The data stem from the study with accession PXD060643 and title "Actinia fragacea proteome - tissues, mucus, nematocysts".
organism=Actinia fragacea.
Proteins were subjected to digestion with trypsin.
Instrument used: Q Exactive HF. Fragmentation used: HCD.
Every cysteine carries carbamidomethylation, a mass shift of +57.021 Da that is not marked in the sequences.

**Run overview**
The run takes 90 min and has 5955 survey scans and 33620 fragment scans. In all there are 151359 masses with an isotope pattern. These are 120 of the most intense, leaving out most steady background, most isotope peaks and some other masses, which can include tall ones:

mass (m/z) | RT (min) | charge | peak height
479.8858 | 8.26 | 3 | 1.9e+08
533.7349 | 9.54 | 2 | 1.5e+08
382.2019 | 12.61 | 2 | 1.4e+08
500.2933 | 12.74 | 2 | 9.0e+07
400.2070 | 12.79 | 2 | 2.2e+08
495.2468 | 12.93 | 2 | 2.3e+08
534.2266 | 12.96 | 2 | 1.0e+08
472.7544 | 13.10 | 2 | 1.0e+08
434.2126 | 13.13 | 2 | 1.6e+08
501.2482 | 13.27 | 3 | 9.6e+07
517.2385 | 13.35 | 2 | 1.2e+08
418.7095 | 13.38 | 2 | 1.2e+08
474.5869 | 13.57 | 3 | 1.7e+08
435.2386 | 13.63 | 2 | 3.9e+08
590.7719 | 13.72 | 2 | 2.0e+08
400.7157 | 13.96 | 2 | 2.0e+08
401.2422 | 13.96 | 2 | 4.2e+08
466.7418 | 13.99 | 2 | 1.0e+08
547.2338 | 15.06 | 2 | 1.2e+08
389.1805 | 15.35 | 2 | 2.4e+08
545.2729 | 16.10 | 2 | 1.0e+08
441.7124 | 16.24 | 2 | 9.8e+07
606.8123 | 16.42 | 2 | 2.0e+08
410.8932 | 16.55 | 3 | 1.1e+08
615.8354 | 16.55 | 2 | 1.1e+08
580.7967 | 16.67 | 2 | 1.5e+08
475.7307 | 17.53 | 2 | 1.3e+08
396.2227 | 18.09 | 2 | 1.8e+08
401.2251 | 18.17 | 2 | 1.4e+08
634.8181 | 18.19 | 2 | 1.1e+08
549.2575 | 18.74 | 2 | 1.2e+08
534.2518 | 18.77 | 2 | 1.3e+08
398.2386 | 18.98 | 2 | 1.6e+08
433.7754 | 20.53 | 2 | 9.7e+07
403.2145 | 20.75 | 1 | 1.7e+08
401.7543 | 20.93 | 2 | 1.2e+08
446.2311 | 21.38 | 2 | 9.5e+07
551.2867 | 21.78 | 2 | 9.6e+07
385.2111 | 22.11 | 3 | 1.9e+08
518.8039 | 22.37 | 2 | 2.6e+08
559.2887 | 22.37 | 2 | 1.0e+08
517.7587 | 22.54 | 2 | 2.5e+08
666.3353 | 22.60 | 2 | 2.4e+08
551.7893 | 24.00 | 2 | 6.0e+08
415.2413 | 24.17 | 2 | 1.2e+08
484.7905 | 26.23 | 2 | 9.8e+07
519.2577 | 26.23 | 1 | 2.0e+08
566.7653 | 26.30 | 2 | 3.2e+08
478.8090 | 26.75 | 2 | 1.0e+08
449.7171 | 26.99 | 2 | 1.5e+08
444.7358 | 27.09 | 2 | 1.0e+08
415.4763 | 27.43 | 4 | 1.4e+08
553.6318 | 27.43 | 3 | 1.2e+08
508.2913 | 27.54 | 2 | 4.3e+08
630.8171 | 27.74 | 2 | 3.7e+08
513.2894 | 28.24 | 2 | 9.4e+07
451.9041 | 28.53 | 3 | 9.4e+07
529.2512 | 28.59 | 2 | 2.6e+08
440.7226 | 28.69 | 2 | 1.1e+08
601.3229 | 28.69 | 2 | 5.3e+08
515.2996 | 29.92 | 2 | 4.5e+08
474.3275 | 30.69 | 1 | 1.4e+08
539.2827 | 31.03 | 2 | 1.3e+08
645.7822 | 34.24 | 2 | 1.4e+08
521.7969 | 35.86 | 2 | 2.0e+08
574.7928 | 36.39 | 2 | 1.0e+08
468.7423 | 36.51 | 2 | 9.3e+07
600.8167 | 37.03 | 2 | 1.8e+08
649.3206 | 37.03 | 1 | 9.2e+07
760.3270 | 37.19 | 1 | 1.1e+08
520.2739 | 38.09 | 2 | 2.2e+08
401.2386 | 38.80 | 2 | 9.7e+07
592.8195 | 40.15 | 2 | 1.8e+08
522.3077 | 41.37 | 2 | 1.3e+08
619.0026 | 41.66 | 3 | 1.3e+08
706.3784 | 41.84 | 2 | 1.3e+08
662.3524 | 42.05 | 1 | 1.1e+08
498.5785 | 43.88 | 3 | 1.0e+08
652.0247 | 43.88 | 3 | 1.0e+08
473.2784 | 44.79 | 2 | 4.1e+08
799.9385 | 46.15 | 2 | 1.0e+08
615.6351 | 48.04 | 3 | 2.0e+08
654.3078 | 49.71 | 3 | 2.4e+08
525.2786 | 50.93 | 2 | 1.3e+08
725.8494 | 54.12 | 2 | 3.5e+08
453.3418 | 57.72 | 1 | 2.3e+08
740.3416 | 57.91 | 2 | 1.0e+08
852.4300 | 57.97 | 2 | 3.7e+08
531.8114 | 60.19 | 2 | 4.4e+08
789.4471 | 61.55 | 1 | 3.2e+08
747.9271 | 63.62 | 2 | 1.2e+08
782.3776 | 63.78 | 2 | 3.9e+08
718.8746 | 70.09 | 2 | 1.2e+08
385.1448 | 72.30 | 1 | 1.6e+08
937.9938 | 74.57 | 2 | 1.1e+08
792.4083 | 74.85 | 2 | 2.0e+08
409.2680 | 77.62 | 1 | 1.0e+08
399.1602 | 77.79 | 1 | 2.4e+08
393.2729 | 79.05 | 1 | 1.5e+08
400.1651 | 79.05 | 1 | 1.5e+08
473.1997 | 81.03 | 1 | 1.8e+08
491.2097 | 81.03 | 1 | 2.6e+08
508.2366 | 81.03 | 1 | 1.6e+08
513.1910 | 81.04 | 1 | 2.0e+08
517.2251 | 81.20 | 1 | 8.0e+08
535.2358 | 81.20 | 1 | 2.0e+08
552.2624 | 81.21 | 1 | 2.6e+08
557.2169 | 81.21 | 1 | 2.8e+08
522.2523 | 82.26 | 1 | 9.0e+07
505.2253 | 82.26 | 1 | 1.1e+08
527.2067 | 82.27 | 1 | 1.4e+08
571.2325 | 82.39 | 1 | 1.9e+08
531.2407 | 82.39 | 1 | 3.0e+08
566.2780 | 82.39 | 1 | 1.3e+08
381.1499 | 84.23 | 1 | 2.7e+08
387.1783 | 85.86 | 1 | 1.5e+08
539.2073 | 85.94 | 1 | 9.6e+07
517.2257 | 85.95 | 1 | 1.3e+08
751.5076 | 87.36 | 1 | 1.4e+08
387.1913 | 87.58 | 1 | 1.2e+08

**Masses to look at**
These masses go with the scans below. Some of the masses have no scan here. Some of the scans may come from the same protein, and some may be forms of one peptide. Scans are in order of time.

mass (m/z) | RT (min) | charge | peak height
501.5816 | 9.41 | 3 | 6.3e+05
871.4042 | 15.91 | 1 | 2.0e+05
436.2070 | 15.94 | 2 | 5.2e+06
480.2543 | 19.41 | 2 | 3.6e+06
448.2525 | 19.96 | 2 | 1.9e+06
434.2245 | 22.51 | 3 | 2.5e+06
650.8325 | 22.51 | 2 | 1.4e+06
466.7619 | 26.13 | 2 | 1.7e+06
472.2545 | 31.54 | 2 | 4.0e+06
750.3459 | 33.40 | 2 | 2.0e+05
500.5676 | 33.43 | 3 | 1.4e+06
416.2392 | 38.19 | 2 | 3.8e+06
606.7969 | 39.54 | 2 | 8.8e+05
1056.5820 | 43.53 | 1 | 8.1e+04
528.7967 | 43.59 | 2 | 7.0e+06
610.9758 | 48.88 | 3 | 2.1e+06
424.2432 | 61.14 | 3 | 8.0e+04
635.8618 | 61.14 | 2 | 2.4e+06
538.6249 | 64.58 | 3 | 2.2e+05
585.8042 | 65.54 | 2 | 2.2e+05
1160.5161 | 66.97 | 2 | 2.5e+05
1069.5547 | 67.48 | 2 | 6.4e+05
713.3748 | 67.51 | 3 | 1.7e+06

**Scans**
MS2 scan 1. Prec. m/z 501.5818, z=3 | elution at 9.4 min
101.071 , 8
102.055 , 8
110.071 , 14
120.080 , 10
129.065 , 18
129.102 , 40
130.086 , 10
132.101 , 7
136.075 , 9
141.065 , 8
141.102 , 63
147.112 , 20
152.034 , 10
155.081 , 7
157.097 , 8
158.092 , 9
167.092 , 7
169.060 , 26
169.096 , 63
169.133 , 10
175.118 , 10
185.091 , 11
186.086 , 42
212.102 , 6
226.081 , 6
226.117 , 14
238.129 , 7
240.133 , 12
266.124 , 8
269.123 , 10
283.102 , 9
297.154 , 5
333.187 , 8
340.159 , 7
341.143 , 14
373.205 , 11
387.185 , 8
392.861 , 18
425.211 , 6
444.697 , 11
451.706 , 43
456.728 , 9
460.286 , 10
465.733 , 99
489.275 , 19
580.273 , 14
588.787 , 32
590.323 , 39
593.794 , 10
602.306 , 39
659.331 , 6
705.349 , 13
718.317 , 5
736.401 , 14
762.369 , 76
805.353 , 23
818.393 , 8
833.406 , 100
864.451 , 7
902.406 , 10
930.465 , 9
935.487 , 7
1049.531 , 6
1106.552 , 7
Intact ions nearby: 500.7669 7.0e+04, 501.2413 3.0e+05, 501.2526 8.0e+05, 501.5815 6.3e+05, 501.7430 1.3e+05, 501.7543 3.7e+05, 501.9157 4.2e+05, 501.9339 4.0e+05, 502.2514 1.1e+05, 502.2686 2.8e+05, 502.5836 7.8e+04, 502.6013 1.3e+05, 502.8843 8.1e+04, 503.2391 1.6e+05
ID: GQNPGNAQFEANKK
Confidence: very strong
Protein: Uncharacterized protein LOC116290842 (LOC116290842, A0A6P8HFQ7, Actinia tenebrosa)
Identified fragments: 147.112 is y(1) +K, 460.286 is y(4) +ANK, 736.401 is y(6) +FE, 864.451 is y(7) +Q, 935.487 is y(8) +A, 1049.531 is y(9) +N, 1106.552 is y(10) +G, 602.306 is y(11)²⁺ +P, 659.331 is y(12)²⁺ +N, 186.086 is b(2) +GQ, 129.102 is y(1)-H2O, 130.086 is y(1)-NH3, 593.794 is y(11)-NH3²⁺, 169.060 is b(2)-NH3, 283.102 is b(3)-NH3, 158.092 is a(2), 101.071 is imm. Q, 102.055 is imm. E, 120.080 is imm. F

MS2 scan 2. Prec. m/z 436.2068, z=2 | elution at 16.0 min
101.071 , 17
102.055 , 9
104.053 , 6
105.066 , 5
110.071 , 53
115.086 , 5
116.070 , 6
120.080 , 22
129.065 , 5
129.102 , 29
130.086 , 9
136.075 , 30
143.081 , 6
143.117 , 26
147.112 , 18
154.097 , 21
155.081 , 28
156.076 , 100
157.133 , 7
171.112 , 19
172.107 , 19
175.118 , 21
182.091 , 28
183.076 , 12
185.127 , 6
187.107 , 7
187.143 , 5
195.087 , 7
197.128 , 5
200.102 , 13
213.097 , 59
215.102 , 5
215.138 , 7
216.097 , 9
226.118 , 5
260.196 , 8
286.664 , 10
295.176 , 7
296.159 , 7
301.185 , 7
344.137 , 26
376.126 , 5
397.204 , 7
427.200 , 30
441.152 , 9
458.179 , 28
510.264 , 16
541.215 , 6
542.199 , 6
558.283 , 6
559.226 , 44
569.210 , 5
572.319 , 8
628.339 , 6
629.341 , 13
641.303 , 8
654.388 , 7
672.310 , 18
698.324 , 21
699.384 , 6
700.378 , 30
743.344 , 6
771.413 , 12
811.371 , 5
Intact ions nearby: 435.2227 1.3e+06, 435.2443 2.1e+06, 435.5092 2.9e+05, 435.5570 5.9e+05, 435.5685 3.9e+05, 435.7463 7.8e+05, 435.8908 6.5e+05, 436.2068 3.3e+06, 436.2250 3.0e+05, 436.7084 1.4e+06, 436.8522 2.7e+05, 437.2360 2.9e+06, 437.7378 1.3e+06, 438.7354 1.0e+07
ID: QALTNMGH
Confidence: very strong
Protein: 2-iminobutanoate/2-iminopropanoate deaminase-like isoform X2 (LOC116288938, A0A6P8HGF7, Actinia tenebrosa)
Identified fragments: 156.076 is y(1) +H, 213.097 is y(2) +G, 344.137 is y(3) +M, 458.179 is y(4) +N, 559.226 is y(5) +T, 672.310 is y(6) +L, 743.344 is y(7) +A, 200.102 is b(2) +QA, 195.087 is y(2)-H2O, 441.152 is y(4)-NH3, 541.215 is y(5)-H2O, 542.199 is y(5)-NH3, 182.091 is b(2)-H2O, 183.076 is b(2)-NH3, 295.176 is b(3)-H2O, 296.159 is b(3)-NH3, 397.204 is b(4)-NH3, 510.264 is b(5)-H2O, 641.303 is b(6)-H2O, 698.324 is b(7)-H2O, 101.071 is a(1), 172.107 is a(2), 427.200 is p-H2O²⁺, 157.133 is int AL-CO, 185.127 is int AL, 187.143 is int LT-CO, 197.128 is int LT-H2O, 215.138 is int LT, 216.097 is int TN, 104.053 is imm. M, 110.071 is imm. H

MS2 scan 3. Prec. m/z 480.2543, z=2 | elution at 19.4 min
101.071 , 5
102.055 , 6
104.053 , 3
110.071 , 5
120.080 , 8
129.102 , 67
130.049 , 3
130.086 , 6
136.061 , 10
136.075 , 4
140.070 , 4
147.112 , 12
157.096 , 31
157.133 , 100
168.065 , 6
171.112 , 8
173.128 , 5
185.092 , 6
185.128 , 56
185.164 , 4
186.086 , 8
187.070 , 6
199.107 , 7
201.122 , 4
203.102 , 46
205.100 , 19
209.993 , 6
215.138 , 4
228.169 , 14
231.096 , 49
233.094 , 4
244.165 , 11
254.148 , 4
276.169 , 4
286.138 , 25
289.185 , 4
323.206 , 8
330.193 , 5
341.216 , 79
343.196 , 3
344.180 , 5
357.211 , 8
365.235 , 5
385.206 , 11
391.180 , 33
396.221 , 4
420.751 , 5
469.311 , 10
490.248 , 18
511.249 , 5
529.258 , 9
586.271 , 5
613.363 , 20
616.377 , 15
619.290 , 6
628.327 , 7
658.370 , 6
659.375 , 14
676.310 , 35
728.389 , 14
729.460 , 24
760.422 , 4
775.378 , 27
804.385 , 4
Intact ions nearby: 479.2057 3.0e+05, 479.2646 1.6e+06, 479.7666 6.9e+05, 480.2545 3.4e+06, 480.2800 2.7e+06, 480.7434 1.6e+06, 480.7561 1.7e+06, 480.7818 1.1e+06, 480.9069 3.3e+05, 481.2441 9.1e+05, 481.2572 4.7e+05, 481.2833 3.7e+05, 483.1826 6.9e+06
ID: AIVGEVKDE
Confidence: very strong
Protein: 2-iminobutanoate/2-iminopropanoate deaminase-like isoform X2 (LOC116288938, A0A6P8HGF7, Actinia tenebrosa)
Identified fragments: 391.180 is y(3) +KDE, 490.248 is y(4) +V, 619.290 is y(5) +E, 676.310 is y(6) +G, 775.378 is y(7) +V, 185.128 is b(2) +AI, 341.216 is b(4) +VG, 130.049 is y(1)-H2O, 323.206 is b(4)-H2O, 157.133 is a(2), 286.138 is int VGE, 343.196 is int VKD, 357.211 is int EVK, 385.206 is int VGEV, 102.055 is imm. E

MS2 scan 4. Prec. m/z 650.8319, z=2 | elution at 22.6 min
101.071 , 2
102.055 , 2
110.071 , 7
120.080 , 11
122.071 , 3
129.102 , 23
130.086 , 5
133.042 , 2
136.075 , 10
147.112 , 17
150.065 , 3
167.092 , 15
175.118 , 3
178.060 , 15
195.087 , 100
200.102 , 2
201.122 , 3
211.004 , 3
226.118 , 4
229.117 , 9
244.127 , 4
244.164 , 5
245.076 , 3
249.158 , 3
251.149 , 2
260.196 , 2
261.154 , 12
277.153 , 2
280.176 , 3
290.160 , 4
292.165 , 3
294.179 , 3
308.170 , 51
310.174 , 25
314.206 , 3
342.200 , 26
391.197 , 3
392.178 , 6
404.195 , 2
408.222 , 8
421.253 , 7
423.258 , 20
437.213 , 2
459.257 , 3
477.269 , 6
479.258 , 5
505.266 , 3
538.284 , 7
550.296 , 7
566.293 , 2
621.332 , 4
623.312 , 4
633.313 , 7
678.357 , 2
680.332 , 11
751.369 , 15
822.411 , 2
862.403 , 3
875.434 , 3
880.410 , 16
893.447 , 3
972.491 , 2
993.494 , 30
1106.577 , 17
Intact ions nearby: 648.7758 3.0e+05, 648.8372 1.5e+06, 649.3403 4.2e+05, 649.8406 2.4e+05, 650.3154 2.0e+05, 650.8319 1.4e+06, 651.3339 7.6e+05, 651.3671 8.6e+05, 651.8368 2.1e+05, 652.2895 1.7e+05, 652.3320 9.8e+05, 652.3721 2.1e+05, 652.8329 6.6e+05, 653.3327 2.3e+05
ID: GHILEAGGSAFNK
Confidence: very strong
Protein: 2-iminobutanoate/2-iminopropanoate deaminase-like isoform X2 (LOC116288938, A0A6P8HGF7, Actinia tenebrosa)
Identified fragments: 147.112 is y(1) +K, 261.154 is y(2) +N, 408.222 is y(3) +F, 479.258 is y(4) +A, 566.293 is y(5) +S, 623.312 is y(6) +G, 680.332 is y(7) +G, 751.369 is y(8) +A, 880.410 is y(9) +E, 993.494 is y(10) +L, 1106.577 is y(11) +I, 195.087 is b(2) +GH, 308.170 is b(3) +I, 421.253 is b(4) +L, 550.296 is b(5) +E, 621.332 is b(6) +A, 678.357 is b(7) +G, 822.411 is b(9) +GS, 893.447 is b(10) +A, 129.102 is y(1)-H2O, 130.086 is y(1)-NH3, 244.127 is y(2)-NH3, 391.197 is y(3)-NH3, 862.403 is y(9)-H2O, 290.160 is b(3)-H2O, 875.434 is b(10)-H2O, 167.092 is a(2), 280.176 is a(3), 251.149 is int HI, 102.055 is imm. E, 110.071 is imm. H, 120.080 is imm. F

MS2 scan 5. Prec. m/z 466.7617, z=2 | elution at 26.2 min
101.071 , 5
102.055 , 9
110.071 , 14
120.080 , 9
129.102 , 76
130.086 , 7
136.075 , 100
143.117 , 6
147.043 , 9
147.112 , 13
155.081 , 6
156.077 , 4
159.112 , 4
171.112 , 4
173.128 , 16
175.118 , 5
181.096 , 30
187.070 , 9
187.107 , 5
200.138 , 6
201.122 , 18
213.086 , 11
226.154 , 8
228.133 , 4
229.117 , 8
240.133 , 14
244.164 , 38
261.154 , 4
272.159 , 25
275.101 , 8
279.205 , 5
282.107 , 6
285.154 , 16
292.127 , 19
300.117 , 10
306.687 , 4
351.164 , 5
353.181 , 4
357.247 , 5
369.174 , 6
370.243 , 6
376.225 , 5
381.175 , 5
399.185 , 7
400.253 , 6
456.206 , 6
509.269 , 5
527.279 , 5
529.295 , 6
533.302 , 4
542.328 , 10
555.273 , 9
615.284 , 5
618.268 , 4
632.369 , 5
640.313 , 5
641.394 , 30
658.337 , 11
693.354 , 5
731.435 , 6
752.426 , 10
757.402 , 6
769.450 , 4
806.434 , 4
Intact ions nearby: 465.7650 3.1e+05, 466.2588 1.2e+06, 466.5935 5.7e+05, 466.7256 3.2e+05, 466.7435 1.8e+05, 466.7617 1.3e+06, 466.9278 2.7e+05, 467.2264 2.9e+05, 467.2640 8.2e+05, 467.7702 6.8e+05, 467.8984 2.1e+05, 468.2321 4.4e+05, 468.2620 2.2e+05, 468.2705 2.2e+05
ID: YQVANLPK
Confidence: very strong
Protein: 2-iminobutanoate/2-iminopropanoate deaminase-like isoform X2 (LOC116288938, A0A6P8HGF7, Actinia tenebrosa)
Identified fragments: 147.112 is y(1) +K, 244.164 is y(2) +P, 357.247 is y(3) +L, 542.328 is y(5) +AN, 641.394 is y(6) +V, 769.450 is y(7) +Q, 292.127 is b(2) +YQ, 129.102 is y(1)-H2O, 130.086 is y(1)-NH3, 226.154 is y(2)-H2O, 752.426 is y(7)-NH3, 275.101 is b(2)-NH3, 285.154 is int VAN, 101.071 is imm. Q, 136.075 is imm. Y

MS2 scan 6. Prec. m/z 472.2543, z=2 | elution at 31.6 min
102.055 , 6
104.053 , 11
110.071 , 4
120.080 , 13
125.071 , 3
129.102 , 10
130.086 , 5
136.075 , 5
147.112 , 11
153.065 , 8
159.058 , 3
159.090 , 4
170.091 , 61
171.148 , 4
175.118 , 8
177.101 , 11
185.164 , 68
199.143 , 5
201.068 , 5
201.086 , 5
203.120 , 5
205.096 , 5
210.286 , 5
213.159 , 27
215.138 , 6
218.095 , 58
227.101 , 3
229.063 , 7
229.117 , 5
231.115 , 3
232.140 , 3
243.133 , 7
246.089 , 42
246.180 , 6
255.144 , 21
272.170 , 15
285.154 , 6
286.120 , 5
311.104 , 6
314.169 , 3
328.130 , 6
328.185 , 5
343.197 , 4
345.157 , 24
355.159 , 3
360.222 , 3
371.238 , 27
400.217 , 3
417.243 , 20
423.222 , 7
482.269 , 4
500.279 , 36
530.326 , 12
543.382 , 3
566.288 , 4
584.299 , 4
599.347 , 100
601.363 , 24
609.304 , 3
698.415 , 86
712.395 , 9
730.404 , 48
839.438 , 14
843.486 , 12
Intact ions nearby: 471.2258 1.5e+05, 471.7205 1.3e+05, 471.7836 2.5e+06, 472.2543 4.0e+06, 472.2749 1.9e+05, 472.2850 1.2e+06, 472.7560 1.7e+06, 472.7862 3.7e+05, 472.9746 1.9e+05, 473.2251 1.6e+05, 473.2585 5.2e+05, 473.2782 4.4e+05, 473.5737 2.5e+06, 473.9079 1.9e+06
ID: NMVVEVPR
Confidence: very strong
Protein: Inorganic pyrophosphatase (LOC116288228, A0A6P8HE66, Actinia tenebrosa)
Identified fragments: 175.118 is y(1) +R, 272.170 is y(2) +P, 371.238 is y(3) +V, 500.279 is y(4) +E, 599.347 is y(5) +V, 698.415 is y(6) +V, 246.089 is b(2) +NM, 345.157 is b(3) +V, 255.144 is y(2)-NH3, 482.269 is y(4)-H2O, 229.063 is b(2)-NH3, 328.130 is b(3)-NH3, 218.095 is a(2), 171.148 is int VV-CO, 199.143 is int VV, 203.120 is int MV-CO, 229.117 is int VE, 231.115 is int MV, 328.185 is int VVE, 102.055 is imm. E, 104.053 is imm. M

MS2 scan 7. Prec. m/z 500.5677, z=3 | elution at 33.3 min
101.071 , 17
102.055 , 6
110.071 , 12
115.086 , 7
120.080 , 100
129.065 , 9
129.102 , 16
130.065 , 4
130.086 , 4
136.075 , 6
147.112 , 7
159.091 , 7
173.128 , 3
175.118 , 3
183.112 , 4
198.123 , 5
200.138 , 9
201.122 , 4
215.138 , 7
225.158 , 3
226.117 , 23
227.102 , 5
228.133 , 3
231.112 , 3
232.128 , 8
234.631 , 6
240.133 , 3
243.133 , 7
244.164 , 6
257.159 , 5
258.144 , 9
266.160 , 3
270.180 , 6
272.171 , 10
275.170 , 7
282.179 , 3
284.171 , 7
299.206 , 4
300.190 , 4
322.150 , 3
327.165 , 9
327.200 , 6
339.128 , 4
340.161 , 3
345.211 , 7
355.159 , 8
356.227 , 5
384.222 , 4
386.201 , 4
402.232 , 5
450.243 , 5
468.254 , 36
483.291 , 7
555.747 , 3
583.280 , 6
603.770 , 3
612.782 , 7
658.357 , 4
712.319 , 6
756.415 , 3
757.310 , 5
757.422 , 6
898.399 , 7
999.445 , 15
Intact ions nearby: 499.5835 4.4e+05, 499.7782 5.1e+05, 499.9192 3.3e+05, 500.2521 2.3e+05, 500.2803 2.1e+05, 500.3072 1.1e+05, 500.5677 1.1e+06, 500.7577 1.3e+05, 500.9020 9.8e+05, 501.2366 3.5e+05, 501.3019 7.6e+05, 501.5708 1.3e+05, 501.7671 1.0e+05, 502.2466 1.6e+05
ID: GAFPQTWEDPSHK
Confidence: very strong
Protein: Inorganic pyrophosphatase (LOC116288228, A0A6P8HE66, Actinia tenebrosa)
Identified fragments: 147.112 is y(1) +K, 284.171 is y(2) +H, 468.254 is y(4) +PS, 234.631 is y(4)²⁺, 583.280 is y(5) +D, 712.319 is y(6) +E, 898.399 is y(7) +W, 999.445 is y(8) +T, 612.782 is y(10)²⁺ +PQ, 129.065 is b(2) +GA, 129.102 is y(1)-H2O, 130.086 is y(1)-NH3, 266.160 is y(2)-H2O, 450.243 is y(4)-H2O, 226.117 is y(4)-NH3²⁺, 555.747 is y(9)-NH3²⁺, 603.770 is y(10)-H2O²⁺, 101.071 is a(2), 322.150 is int PSH, 327.165 is int PQT, 757.310 is int PQTWED, 102.055 is imm. E, 110.071 is imm. H, 120.080 is imm. F, 159.091 is imm. W

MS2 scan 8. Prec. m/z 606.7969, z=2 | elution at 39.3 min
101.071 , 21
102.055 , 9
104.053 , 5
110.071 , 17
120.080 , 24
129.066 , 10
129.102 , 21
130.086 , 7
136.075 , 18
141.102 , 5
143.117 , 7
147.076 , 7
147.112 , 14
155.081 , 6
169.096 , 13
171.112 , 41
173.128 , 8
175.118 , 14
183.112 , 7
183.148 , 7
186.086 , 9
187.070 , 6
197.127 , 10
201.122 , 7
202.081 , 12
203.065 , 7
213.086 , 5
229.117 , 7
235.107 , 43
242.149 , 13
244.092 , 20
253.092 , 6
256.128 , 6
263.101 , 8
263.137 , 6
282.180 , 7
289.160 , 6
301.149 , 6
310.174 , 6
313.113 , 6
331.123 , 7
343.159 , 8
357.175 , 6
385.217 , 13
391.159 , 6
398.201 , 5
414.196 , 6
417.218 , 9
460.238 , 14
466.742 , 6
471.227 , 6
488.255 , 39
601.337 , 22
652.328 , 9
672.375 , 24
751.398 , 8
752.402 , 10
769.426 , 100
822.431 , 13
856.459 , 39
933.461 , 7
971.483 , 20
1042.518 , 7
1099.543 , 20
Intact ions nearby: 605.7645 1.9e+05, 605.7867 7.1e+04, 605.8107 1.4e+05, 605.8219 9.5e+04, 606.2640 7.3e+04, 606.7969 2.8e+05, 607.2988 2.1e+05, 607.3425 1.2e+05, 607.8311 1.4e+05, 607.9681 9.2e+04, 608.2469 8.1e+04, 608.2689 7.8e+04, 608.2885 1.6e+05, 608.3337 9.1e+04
ID: DFQAVNEVYK
Confidence: strong
Protein: 2-iminobutanoate/2-iminopropanoate deaminase-like isoform X2 (LOC116288938, A0A6P8HGF7, Actinia tenebrosa)
Identified fragments: 147.112 is y(1) +K, 310.174 is y(2) +Y, 652.328 is y(5) +NEV, 751.398 is y(6) +V, 822.431 is y(7) +A, 263.101 is b(2) +DF, 391.159 is b(3) +Q, 129.102 is y(1)-H2O, 130.086 is y(1)-NH3, 933.461 is y(8)-NH3, 466.742 is y(8)-H2O²⁺, 235.107 is a(2), 101.071 is imm. Q, 102.055 is imm. E, 120.080 is imm. F, 136.075 is imm. Y

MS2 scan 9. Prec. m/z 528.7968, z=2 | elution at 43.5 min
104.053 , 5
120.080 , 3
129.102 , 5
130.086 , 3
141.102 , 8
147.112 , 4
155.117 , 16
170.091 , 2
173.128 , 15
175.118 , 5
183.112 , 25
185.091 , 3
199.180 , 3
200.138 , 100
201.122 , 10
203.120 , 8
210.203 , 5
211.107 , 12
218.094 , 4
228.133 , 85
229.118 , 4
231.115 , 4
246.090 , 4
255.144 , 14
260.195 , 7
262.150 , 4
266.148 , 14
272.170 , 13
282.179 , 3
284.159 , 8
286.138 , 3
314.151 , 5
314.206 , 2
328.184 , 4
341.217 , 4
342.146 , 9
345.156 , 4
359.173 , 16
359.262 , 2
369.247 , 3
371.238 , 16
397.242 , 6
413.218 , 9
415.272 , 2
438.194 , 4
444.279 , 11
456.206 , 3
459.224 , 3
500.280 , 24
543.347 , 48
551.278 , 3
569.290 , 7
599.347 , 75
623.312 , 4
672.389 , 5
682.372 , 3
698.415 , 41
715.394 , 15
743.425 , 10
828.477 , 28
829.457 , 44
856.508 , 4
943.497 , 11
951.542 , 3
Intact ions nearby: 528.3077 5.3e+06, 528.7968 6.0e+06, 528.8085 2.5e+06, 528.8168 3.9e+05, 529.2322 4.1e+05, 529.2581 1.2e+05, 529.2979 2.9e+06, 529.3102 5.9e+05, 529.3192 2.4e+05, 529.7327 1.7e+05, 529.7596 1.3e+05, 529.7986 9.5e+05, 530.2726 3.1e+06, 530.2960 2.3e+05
Against scan 6, the neutral mass is about 113.08 Da heavier. Shared peaks include that scan's y(1), y(2), y(3), y(4), y(5) and y(6). Shifted by that mass: scan 6's b(2) to 359.173 (b(3) here).
ID: LNMVVEVPR
Confidence: very strong
Protein: Inorganic pyrophosphatase (LOC116288228, A0A6P8HE66, Actinia tenebrosa)
Identified fragments: 175.118 is y(1) +R, 272.170 is y(2) +P, 371.238 is y(3) +V, 500.280 is y(4) +E, 599.347 is y(5) +V, 698.415 is y(6) +V, 829.457 is y(7) +M, 943.497 is y(8) +N, 228.133 is b(2) +LN, 359.173 is b(3) +M, 255.144 is y(2)-NH3, 211.107 is b(2)-NH3, 342.146 is b(3)-NH3, 200.138 is a(2), 201.122 is int VE-CO, 203.120 is int MV-CO, 218.094 is int NM-CO, 229.118 is int VE, 231.115 is int MV, 246.090 is int NM, 328.184 is int VVE, 345.156 is int NMV, 459.224 is int MVVE, 104.053 is imm. M

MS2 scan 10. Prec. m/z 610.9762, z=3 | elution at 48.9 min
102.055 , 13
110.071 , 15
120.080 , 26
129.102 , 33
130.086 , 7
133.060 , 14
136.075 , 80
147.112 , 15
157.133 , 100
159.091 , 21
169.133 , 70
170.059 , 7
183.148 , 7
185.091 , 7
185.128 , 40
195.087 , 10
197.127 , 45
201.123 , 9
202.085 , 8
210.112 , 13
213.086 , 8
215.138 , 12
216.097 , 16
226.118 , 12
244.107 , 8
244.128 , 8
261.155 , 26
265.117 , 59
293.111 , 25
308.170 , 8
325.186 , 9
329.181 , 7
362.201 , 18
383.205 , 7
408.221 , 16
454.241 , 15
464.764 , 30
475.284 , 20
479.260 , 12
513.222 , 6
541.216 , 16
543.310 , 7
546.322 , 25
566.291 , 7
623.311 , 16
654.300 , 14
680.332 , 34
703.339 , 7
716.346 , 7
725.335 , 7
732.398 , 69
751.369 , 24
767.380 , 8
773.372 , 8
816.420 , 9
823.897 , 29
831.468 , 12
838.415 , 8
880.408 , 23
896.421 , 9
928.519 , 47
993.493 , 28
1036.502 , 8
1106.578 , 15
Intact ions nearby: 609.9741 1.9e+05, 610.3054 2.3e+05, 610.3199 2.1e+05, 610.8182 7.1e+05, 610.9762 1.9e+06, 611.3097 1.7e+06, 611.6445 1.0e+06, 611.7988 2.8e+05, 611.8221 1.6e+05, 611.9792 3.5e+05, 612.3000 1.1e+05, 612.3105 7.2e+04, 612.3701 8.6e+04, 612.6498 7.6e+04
Compared with scan 4, the neutral mass is about 530.26 Da heavier. Shared peaks include that scan's y(4), y(5), y(6), y(7), y(8), y(9), y(10) and y(11). Shifted by that mass: that scan's b(2) to 725.335 (b(7) here), b(3) to 838.415 (b(8) here).
ID: ALTNMGHILEAGGSAFNK
Confidence: very strong
Protein: 2-iminobutanoate/2-iminopropanoate deaminase-like isoform X2 (LOC116288938, A0A6P8HGF7, Actinia tenebrosa)
Identified fragments: 147.112 is y(1) +K, 261.155 is y(2) +N, 408.221 is y(3) +F, 479.260 is y(4) +A, 566.291 is y(5) +S, 623.311 is y(6) +G, 680.332 is y(7) +G, 751.369 is y(8) +A, 880.408 is y(9) +E, 993.493 is y(10) +L, 1106.578 is y(11) +I, 716.346 is y(14)²⁺ +MGH, 773.372 is y(15)²⁺ +N, 823.897 is y(16)²⁺ +T, 185.128 is b(2) +AL, 725.335 is b(7), 838.415 is b(8) +I, 129.102 is y(1)-H2O, 130.086 is y(1)-NH3, 244.128 is y(2)-NH3, 703.339 is b(15)-H2O²⁺, 157.133 is a(2), 216.097 is int GSA, 308.170 is int GHI, 329.181 is int LTN, 102.055 is imm. E, 110.071 is imm. H, 120.080 is imm. F

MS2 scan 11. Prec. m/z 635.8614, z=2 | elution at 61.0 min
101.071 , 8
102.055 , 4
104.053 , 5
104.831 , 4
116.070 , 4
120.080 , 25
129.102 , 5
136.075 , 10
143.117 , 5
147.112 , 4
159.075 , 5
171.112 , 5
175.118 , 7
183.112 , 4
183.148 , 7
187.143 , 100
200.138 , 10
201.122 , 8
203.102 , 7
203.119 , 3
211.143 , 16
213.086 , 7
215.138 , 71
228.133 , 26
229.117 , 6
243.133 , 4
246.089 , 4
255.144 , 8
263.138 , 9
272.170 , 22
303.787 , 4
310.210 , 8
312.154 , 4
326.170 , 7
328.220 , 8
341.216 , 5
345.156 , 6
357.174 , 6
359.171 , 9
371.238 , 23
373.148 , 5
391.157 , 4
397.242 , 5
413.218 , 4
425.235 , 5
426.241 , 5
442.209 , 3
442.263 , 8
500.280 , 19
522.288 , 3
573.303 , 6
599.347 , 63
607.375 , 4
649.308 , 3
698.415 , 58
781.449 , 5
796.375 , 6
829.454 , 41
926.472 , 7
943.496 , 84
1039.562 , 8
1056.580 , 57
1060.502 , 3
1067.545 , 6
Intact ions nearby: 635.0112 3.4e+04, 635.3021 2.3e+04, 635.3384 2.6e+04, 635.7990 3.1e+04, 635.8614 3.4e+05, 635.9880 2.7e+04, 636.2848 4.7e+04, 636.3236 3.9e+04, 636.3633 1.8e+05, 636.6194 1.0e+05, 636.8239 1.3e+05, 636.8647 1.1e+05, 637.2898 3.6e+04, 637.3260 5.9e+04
Compared with scan 9, the neutral mass is about 214.13 Da heavier. Recurring here: scan 9's y(1), y(2), y(3), y(4), y(5), y(6), y(7) and y(8). Shifted by that mass: that scan's b(2) to 442.263 (b(4) here), b(3) to 573.303 (b(5) here).
ID: TLLNMVVEVPR
Confidence: very strong
Protein: Inorganic pyrophosphatase (LOC116288228, A0A6P8HE66, Actinia tenebrosa)
Identified fragments: 175.118 is y(1) +R, 272.170 is y(2) +P, 371.238 is y(3) +V, 500.280 is y(4) +E, 599.347 is y(5) +V, 698.415 is y(6) +V, 829.454 is y(7) +M, 943.496 is y(8) +N, 1056.580 is y(9) +L, 215.138 is b(2) +TL, 328.220 is b(3) +L, 442.263 is b(4) +N, 573.303 is b(5) +M, 255.144 is y(2)-NH3, 926.472 is y(8)-NH3, 1039.562 is y(9)-NH3, 310.210 is b(3)-H2O, 425.235 is b(4)-NH3, 187.143 is a(2), 200.138 is int LN-CO, 201.122 is int VE-CO, 228.133 is int LN, 229.117 is int VE, 246.089 is int NM, 326.170 is int EVP, 341.216 is int LLN, 345.156 is int NMV, 359.171 is int LNM, 102.055 is imm. E, 104.053 is imm. M

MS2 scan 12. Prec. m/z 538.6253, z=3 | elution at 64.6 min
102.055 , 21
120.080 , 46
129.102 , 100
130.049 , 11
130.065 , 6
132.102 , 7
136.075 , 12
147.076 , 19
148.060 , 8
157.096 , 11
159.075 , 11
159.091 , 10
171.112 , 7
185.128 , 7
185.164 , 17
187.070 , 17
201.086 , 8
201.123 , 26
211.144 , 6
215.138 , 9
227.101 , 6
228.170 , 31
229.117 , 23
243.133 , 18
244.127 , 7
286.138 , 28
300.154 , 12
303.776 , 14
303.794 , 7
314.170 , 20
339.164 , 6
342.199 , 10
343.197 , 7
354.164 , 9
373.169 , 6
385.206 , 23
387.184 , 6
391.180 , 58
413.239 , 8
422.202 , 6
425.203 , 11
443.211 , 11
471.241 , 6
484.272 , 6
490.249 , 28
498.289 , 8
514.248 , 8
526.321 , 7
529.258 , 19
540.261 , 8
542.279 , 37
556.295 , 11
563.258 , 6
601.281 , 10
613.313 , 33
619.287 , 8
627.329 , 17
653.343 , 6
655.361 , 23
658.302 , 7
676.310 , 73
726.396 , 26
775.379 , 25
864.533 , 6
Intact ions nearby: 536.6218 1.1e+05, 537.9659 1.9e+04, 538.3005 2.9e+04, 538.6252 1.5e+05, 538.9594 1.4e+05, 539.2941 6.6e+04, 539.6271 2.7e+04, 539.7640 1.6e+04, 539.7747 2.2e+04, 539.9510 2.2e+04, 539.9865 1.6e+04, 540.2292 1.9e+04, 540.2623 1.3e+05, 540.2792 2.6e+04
Against scan 3, the neutral mass is about 654.36 Da heavier. Recurring here: that scan's y(3), y(4), y(5), y(6) and y(7).
ID: VEIEAIAIVGEVKDE
Confidence: very strong
Protein: 2-iminobutanoate/2-iminopropanoate deaminase-like isoform X2 (LOC116288938, A0A6P8HGF7, Actinia tenebrosa)
Identified fragments: 148.060 is y(1) +E, 391.180 is y(3) +KD, 490.249 is y(4) +V, 619.287 is y(5) +E, 676.310 is y(6) +G, 775.379 is y(7) +V, 229.117 is b(2) +VE, 342.199 is b(3) +I, 471.241 is b(4) +E, 542.279 is b(5) +A, 655.361 is b(6) +I, 726.396 is b(7) +A, 130.049 is y(1)-H2O, 373.169 is y(3)-H2O, 601.281 is y(5)-H2O, 658.302 is y(6)-H2O, 201.123 is a(2), 286.138 is int VGE, 314.170 is int IEA, 343.197 is int VKD, 385.206 is int EAIA, 443.211 is int EIEA, 102.055 is imm. E

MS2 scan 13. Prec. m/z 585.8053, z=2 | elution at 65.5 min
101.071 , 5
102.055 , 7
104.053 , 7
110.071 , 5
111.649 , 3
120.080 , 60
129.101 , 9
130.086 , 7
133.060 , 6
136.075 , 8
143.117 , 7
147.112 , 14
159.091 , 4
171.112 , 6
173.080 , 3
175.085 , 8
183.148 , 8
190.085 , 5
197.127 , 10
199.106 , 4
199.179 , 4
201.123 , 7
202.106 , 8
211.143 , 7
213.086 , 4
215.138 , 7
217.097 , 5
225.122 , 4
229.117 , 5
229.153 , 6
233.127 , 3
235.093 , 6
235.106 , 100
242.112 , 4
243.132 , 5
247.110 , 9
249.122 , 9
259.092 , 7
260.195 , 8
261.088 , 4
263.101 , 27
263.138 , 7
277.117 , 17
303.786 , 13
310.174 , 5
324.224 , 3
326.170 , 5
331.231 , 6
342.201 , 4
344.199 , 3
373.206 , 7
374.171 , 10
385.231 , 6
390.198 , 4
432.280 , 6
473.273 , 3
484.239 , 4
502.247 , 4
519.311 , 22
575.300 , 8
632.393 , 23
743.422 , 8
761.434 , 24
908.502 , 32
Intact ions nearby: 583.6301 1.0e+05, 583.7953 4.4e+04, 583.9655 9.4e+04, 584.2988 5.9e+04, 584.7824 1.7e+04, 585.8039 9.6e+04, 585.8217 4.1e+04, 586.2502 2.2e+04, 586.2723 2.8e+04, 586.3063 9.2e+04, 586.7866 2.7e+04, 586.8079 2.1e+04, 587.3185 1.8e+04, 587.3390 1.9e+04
ID: DFFELSTAIK
Confidence: very strong
Protein: Collagen alpha-1(XXV) chain-like (LOC116295827, A0A6P8HW93, Actinia tenebrosa)
Identified fragments: 147.112 is y(1) +K, 260.195 is y(2) +I, 331.231 is y(3) +A, 432.280 is y(4) +T, 519.311 is y(5) +S, 632.393 is y(6) +L, 761.434 is y(7) +E, 908.502 is y(8) +F, 263.101 is b(2) +DF, 129.101 is y(1)-H2O, 130.086 is y(1)-NH3, 743.422 is y(7)-H2O, 235.106 is a(2), 201.123 is int LS, 215.138 is int EL-CO, 225.122 is int EL-H2O, 243.132 is int EL, 249.122 is int FE-CO, 277.117 is int FE, 373.206 is int LSTA, 390.198 is int FEL, 102.055 is imm. E, 120.080 is imm. F

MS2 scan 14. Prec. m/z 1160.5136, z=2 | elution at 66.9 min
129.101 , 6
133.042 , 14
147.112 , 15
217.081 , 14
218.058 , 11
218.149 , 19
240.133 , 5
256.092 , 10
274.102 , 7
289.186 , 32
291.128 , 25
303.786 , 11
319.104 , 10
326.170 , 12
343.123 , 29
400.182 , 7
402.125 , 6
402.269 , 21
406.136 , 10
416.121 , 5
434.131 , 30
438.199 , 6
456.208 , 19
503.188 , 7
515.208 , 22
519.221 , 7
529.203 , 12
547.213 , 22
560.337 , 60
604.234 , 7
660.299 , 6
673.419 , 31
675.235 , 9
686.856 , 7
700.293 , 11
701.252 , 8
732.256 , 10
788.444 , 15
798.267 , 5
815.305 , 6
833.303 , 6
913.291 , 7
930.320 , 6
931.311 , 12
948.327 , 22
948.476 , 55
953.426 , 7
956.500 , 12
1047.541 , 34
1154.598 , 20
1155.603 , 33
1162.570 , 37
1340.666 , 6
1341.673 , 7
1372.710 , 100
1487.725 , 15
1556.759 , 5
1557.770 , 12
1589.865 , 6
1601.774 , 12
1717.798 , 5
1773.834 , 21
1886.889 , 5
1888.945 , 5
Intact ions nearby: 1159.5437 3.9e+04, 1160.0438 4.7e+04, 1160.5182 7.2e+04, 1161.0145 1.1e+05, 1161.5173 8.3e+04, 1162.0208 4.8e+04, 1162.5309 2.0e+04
ID: DTGCLGDNDPIDVCDIGTLAAK
Confidence: strong
Protein: Inorganic pyrophosphatase (LOC116288228, A0A6P8HE66, Actinia tenebrosa)
Identified fragments: 147.112 is y(1) +K, 218.149 is y(2) +A, 289.186 is y(3) +A, 402.269 is y(4) +L, 560.337 is y(6) +GT, 673.419 is y(7) +I, 788.444 is y(8) +D, 948.476 is y(9) +C, 1047.541 is y(10) +V, 1162.570 is y(11) +D, 1372.710 is y(13) +PI, 686.856 is y(13)²⁺, 1487.725 is y(14) +D, 1601.774 is y(15) +N, 1773.834 is y(17) +GD, 1886.889 is y(18) +L, 217.081 is b(2) +DT, 274.102 is b(3) +G, 434.131 is b(4) +C, 547.213 is b(5) +L, 604.234 is b(6) +G, 833.303 is b(8) +DN, 948.327 is b(9) +D, 129.101 is y(1)-H2O, 256.092 is b(3)-H2O, 416.121 is b(4)-H2O, 529.203 is b(5)-H2O, 701.252 is b(7)-H2O, 930.320 is b(9)-H2O, 931.311 is b(9)-NH3, 406.136 is a(4), 519.221 is a(5), 218.058 is int GC, 319.104 is int TGC, 326.170 is int DPI, 400.182 is int LGDN, 402.125 is int GDND, 700.293 is int PIDVCD, 133.042 is imm. C(cam)

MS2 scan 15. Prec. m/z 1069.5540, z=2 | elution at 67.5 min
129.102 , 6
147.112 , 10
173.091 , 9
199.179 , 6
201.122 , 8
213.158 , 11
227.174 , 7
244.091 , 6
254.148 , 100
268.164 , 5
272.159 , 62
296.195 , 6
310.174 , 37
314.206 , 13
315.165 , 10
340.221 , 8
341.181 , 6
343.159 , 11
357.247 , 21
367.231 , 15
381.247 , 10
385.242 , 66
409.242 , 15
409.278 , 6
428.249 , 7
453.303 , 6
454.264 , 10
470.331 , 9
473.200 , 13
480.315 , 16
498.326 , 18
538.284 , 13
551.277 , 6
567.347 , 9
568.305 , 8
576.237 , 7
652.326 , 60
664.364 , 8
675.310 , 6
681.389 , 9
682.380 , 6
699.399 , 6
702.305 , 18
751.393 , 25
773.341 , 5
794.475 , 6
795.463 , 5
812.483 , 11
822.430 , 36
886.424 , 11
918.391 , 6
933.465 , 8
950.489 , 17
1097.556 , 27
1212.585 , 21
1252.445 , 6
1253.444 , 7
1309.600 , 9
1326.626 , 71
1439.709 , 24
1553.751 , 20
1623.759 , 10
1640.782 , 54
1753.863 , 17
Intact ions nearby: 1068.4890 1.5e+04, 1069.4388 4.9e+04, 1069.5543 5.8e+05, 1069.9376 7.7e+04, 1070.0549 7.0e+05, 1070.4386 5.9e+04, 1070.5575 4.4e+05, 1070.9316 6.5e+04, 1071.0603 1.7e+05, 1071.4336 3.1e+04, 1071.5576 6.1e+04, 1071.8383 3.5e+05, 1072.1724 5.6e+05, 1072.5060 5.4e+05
Against scan 8, the neutral mass is about 925.51 Da heavier. The peaks in common include that scan's y(1), y(2), y(5), y(6) and y(7).
ID: TTVLLGNINDFQAVNEVYK
Confidence: strong
Competing matches: TTVLGLNINDFQAVNEVYK - very weak
Protein: 2-iminobutanoate/2-iminopropanoate deaminase-like isoform X2 (LOC116288938, A0A6P8HGF7, Actinia tenebrosa)
Identified fragments (top candidate): 147.112 is y(1) +K, 310.174 is y(2) +Y, 409.242 is y(3) +V, 538.284 is y(4) +E, 652.326 is y(5) +N, 751.393 is y(6) +V, 822.430 is y(7) +A, 950.489 is y(8) +Q, 1097.556 is y(9) +F, 1212.585 is y(10) +D, 1326.626 is y(11) +N, 1439.709 is y(12) +I, 1553.751 is y(13) +N, 699.399 is b(7), 812.483 is b(8) +I, 129.102 is y(1)-H2O, 933.465 is y(8)-NH3, 1309.600 is y(11)-NH3, 567.347 is b(6)-H2O, 681.389 is b(7)-H2O, 682.380 is b(7)-NH3, 794.475 is b(8)-H2O, 795.463 is b(8)-NH3, 199.179 is int LL-CO, 201.122 is int TV, 213.158 is int VL, 227.174 is int LL, 244.091 is int NE, 296.195 is int TVL-H2O, 314.206 is int TVL, 343.159 is int IND

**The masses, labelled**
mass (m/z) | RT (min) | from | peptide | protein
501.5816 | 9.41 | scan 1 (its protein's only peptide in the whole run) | GQNPGNAQFEANKK | Uncharacterized protein LOC116290842 (A0A6P8HFQ7) (rests on one peptide)
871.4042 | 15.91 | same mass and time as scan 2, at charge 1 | QALTNMGH | 2-iminobutanoate/2-iminopropanoate deaminase-like isoform X2 (A0A6P8HGF7)
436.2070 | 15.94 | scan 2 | QALTNMGH | 2-iminobutanoate/2-iminopropanoate deaminase-like isoform X2 (A0A6P8HGF7)
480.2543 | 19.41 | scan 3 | AIVGEVKDE | 2-iminobutanoate/2-iminopropanoate deaminase-like isoform X2 (A0A6P8HGF7)
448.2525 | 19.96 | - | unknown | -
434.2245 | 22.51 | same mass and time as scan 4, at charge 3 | GHILEAGGSAFNK | 2-iminobutanoate/2-iminopropanoate deaminase-like isoform X2 (A0A6P8HGF7)
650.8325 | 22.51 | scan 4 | GHILEAGGSAFNK | 2-iminobutanoate/2-iminopropanoate deaminase-like isoform X2 (A0A6P8HGF7)
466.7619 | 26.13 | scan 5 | YQVANLPK | 2-iminobutanoate/2-iminopropanoate deaminase-like isoform X2 (A0A6P8HGF7)
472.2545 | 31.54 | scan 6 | NMVVEVPR | Inorganic pyrophosphatase (A0A6P8HE66)
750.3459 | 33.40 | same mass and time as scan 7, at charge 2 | GAFPQTWEDPSHK | Inorganic pyrophosphatase (A0A6P8HE66)
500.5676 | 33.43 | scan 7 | GAFPQTWEDPSHK | Inorganic pyrophosphatase (A0A6P8HE66)
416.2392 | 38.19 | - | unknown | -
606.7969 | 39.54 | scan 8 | DFQAVNEVYK | 2-iminobutanoate/2-iminopropanoate deaminase-like isoform X2 (A0A6P8HGF7)
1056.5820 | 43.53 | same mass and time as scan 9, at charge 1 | LNMVVEVPR | Inorganic pyrophosphatase (A0A6P8HE66)
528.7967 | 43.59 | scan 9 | LNMVVEVPR | Inorganic pyrophosphatase (A0A6P8HE66)
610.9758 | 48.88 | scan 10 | ALTNMGHILEAGGSAFNK | 2-iminobutanoate/2-iminopropanoate deaminase-like isoform X2 (A0A6P8HGF7)
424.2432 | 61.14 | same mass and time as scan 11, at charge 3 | TLLNMVVEVPR | Inorganic pyrophosphatase (A0A6P8HE66)
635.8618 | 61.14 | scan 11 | TLLNMVVEVPR | Inorganic pyrophosphatase (A0A6P8HE66)
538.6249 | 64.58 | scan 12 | VEIEAIAIVGEVKDE | 2-iminobutanoate/2-iminopropanoate deaminase-like isoform X2 (A0A6P8HGF7)
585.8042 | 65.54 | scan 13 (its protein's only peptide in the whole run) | DFFELSTAIK | Collagen alpha-1(XXV) chain-like (A0A6P8HW93) (rests on one peptide)
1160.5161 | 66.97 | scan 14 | DTGCLGDNDPIDVCDIGTLAAK | Inorganic pyrophosphatase (A0A6P8HE66)
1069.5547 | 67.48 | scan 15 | TTVLLGNINDFQAVNEVYK | 2-iminobutanoate/2-iminopropanoate deaminase-like isoform X2 (A0A6P8HGF7)
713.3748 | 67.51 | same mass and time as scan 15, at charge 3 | TTVLLGNINDFQAVNEVYK | 2-iminobutanoate/2-iminopropanoate deaminase-like isoform X2 (A0A6P8HGF7)

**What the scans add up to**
- Scans 2, 3, 4, 5, 8, 10, 12 and 15: 8 peptides of 2-iminobutanoate/2-iminopropanoate deaminase-like isoform X2 (LOC116288938, A0A6P8HGF7, Actinia tenebrosa). These scans cover residues 65-83, 87-105, 118-125 and 129-143 of its 143 residues.
- Scans 6, 7, 9, 11 and 14: 5 peptides of Inorganic pyrophosphatase (LOC116288228, A0A6P8HE66, Actinia tenebrosa). These scans cover residues 80-90, 133-145 and 148-169 of its 327 residues.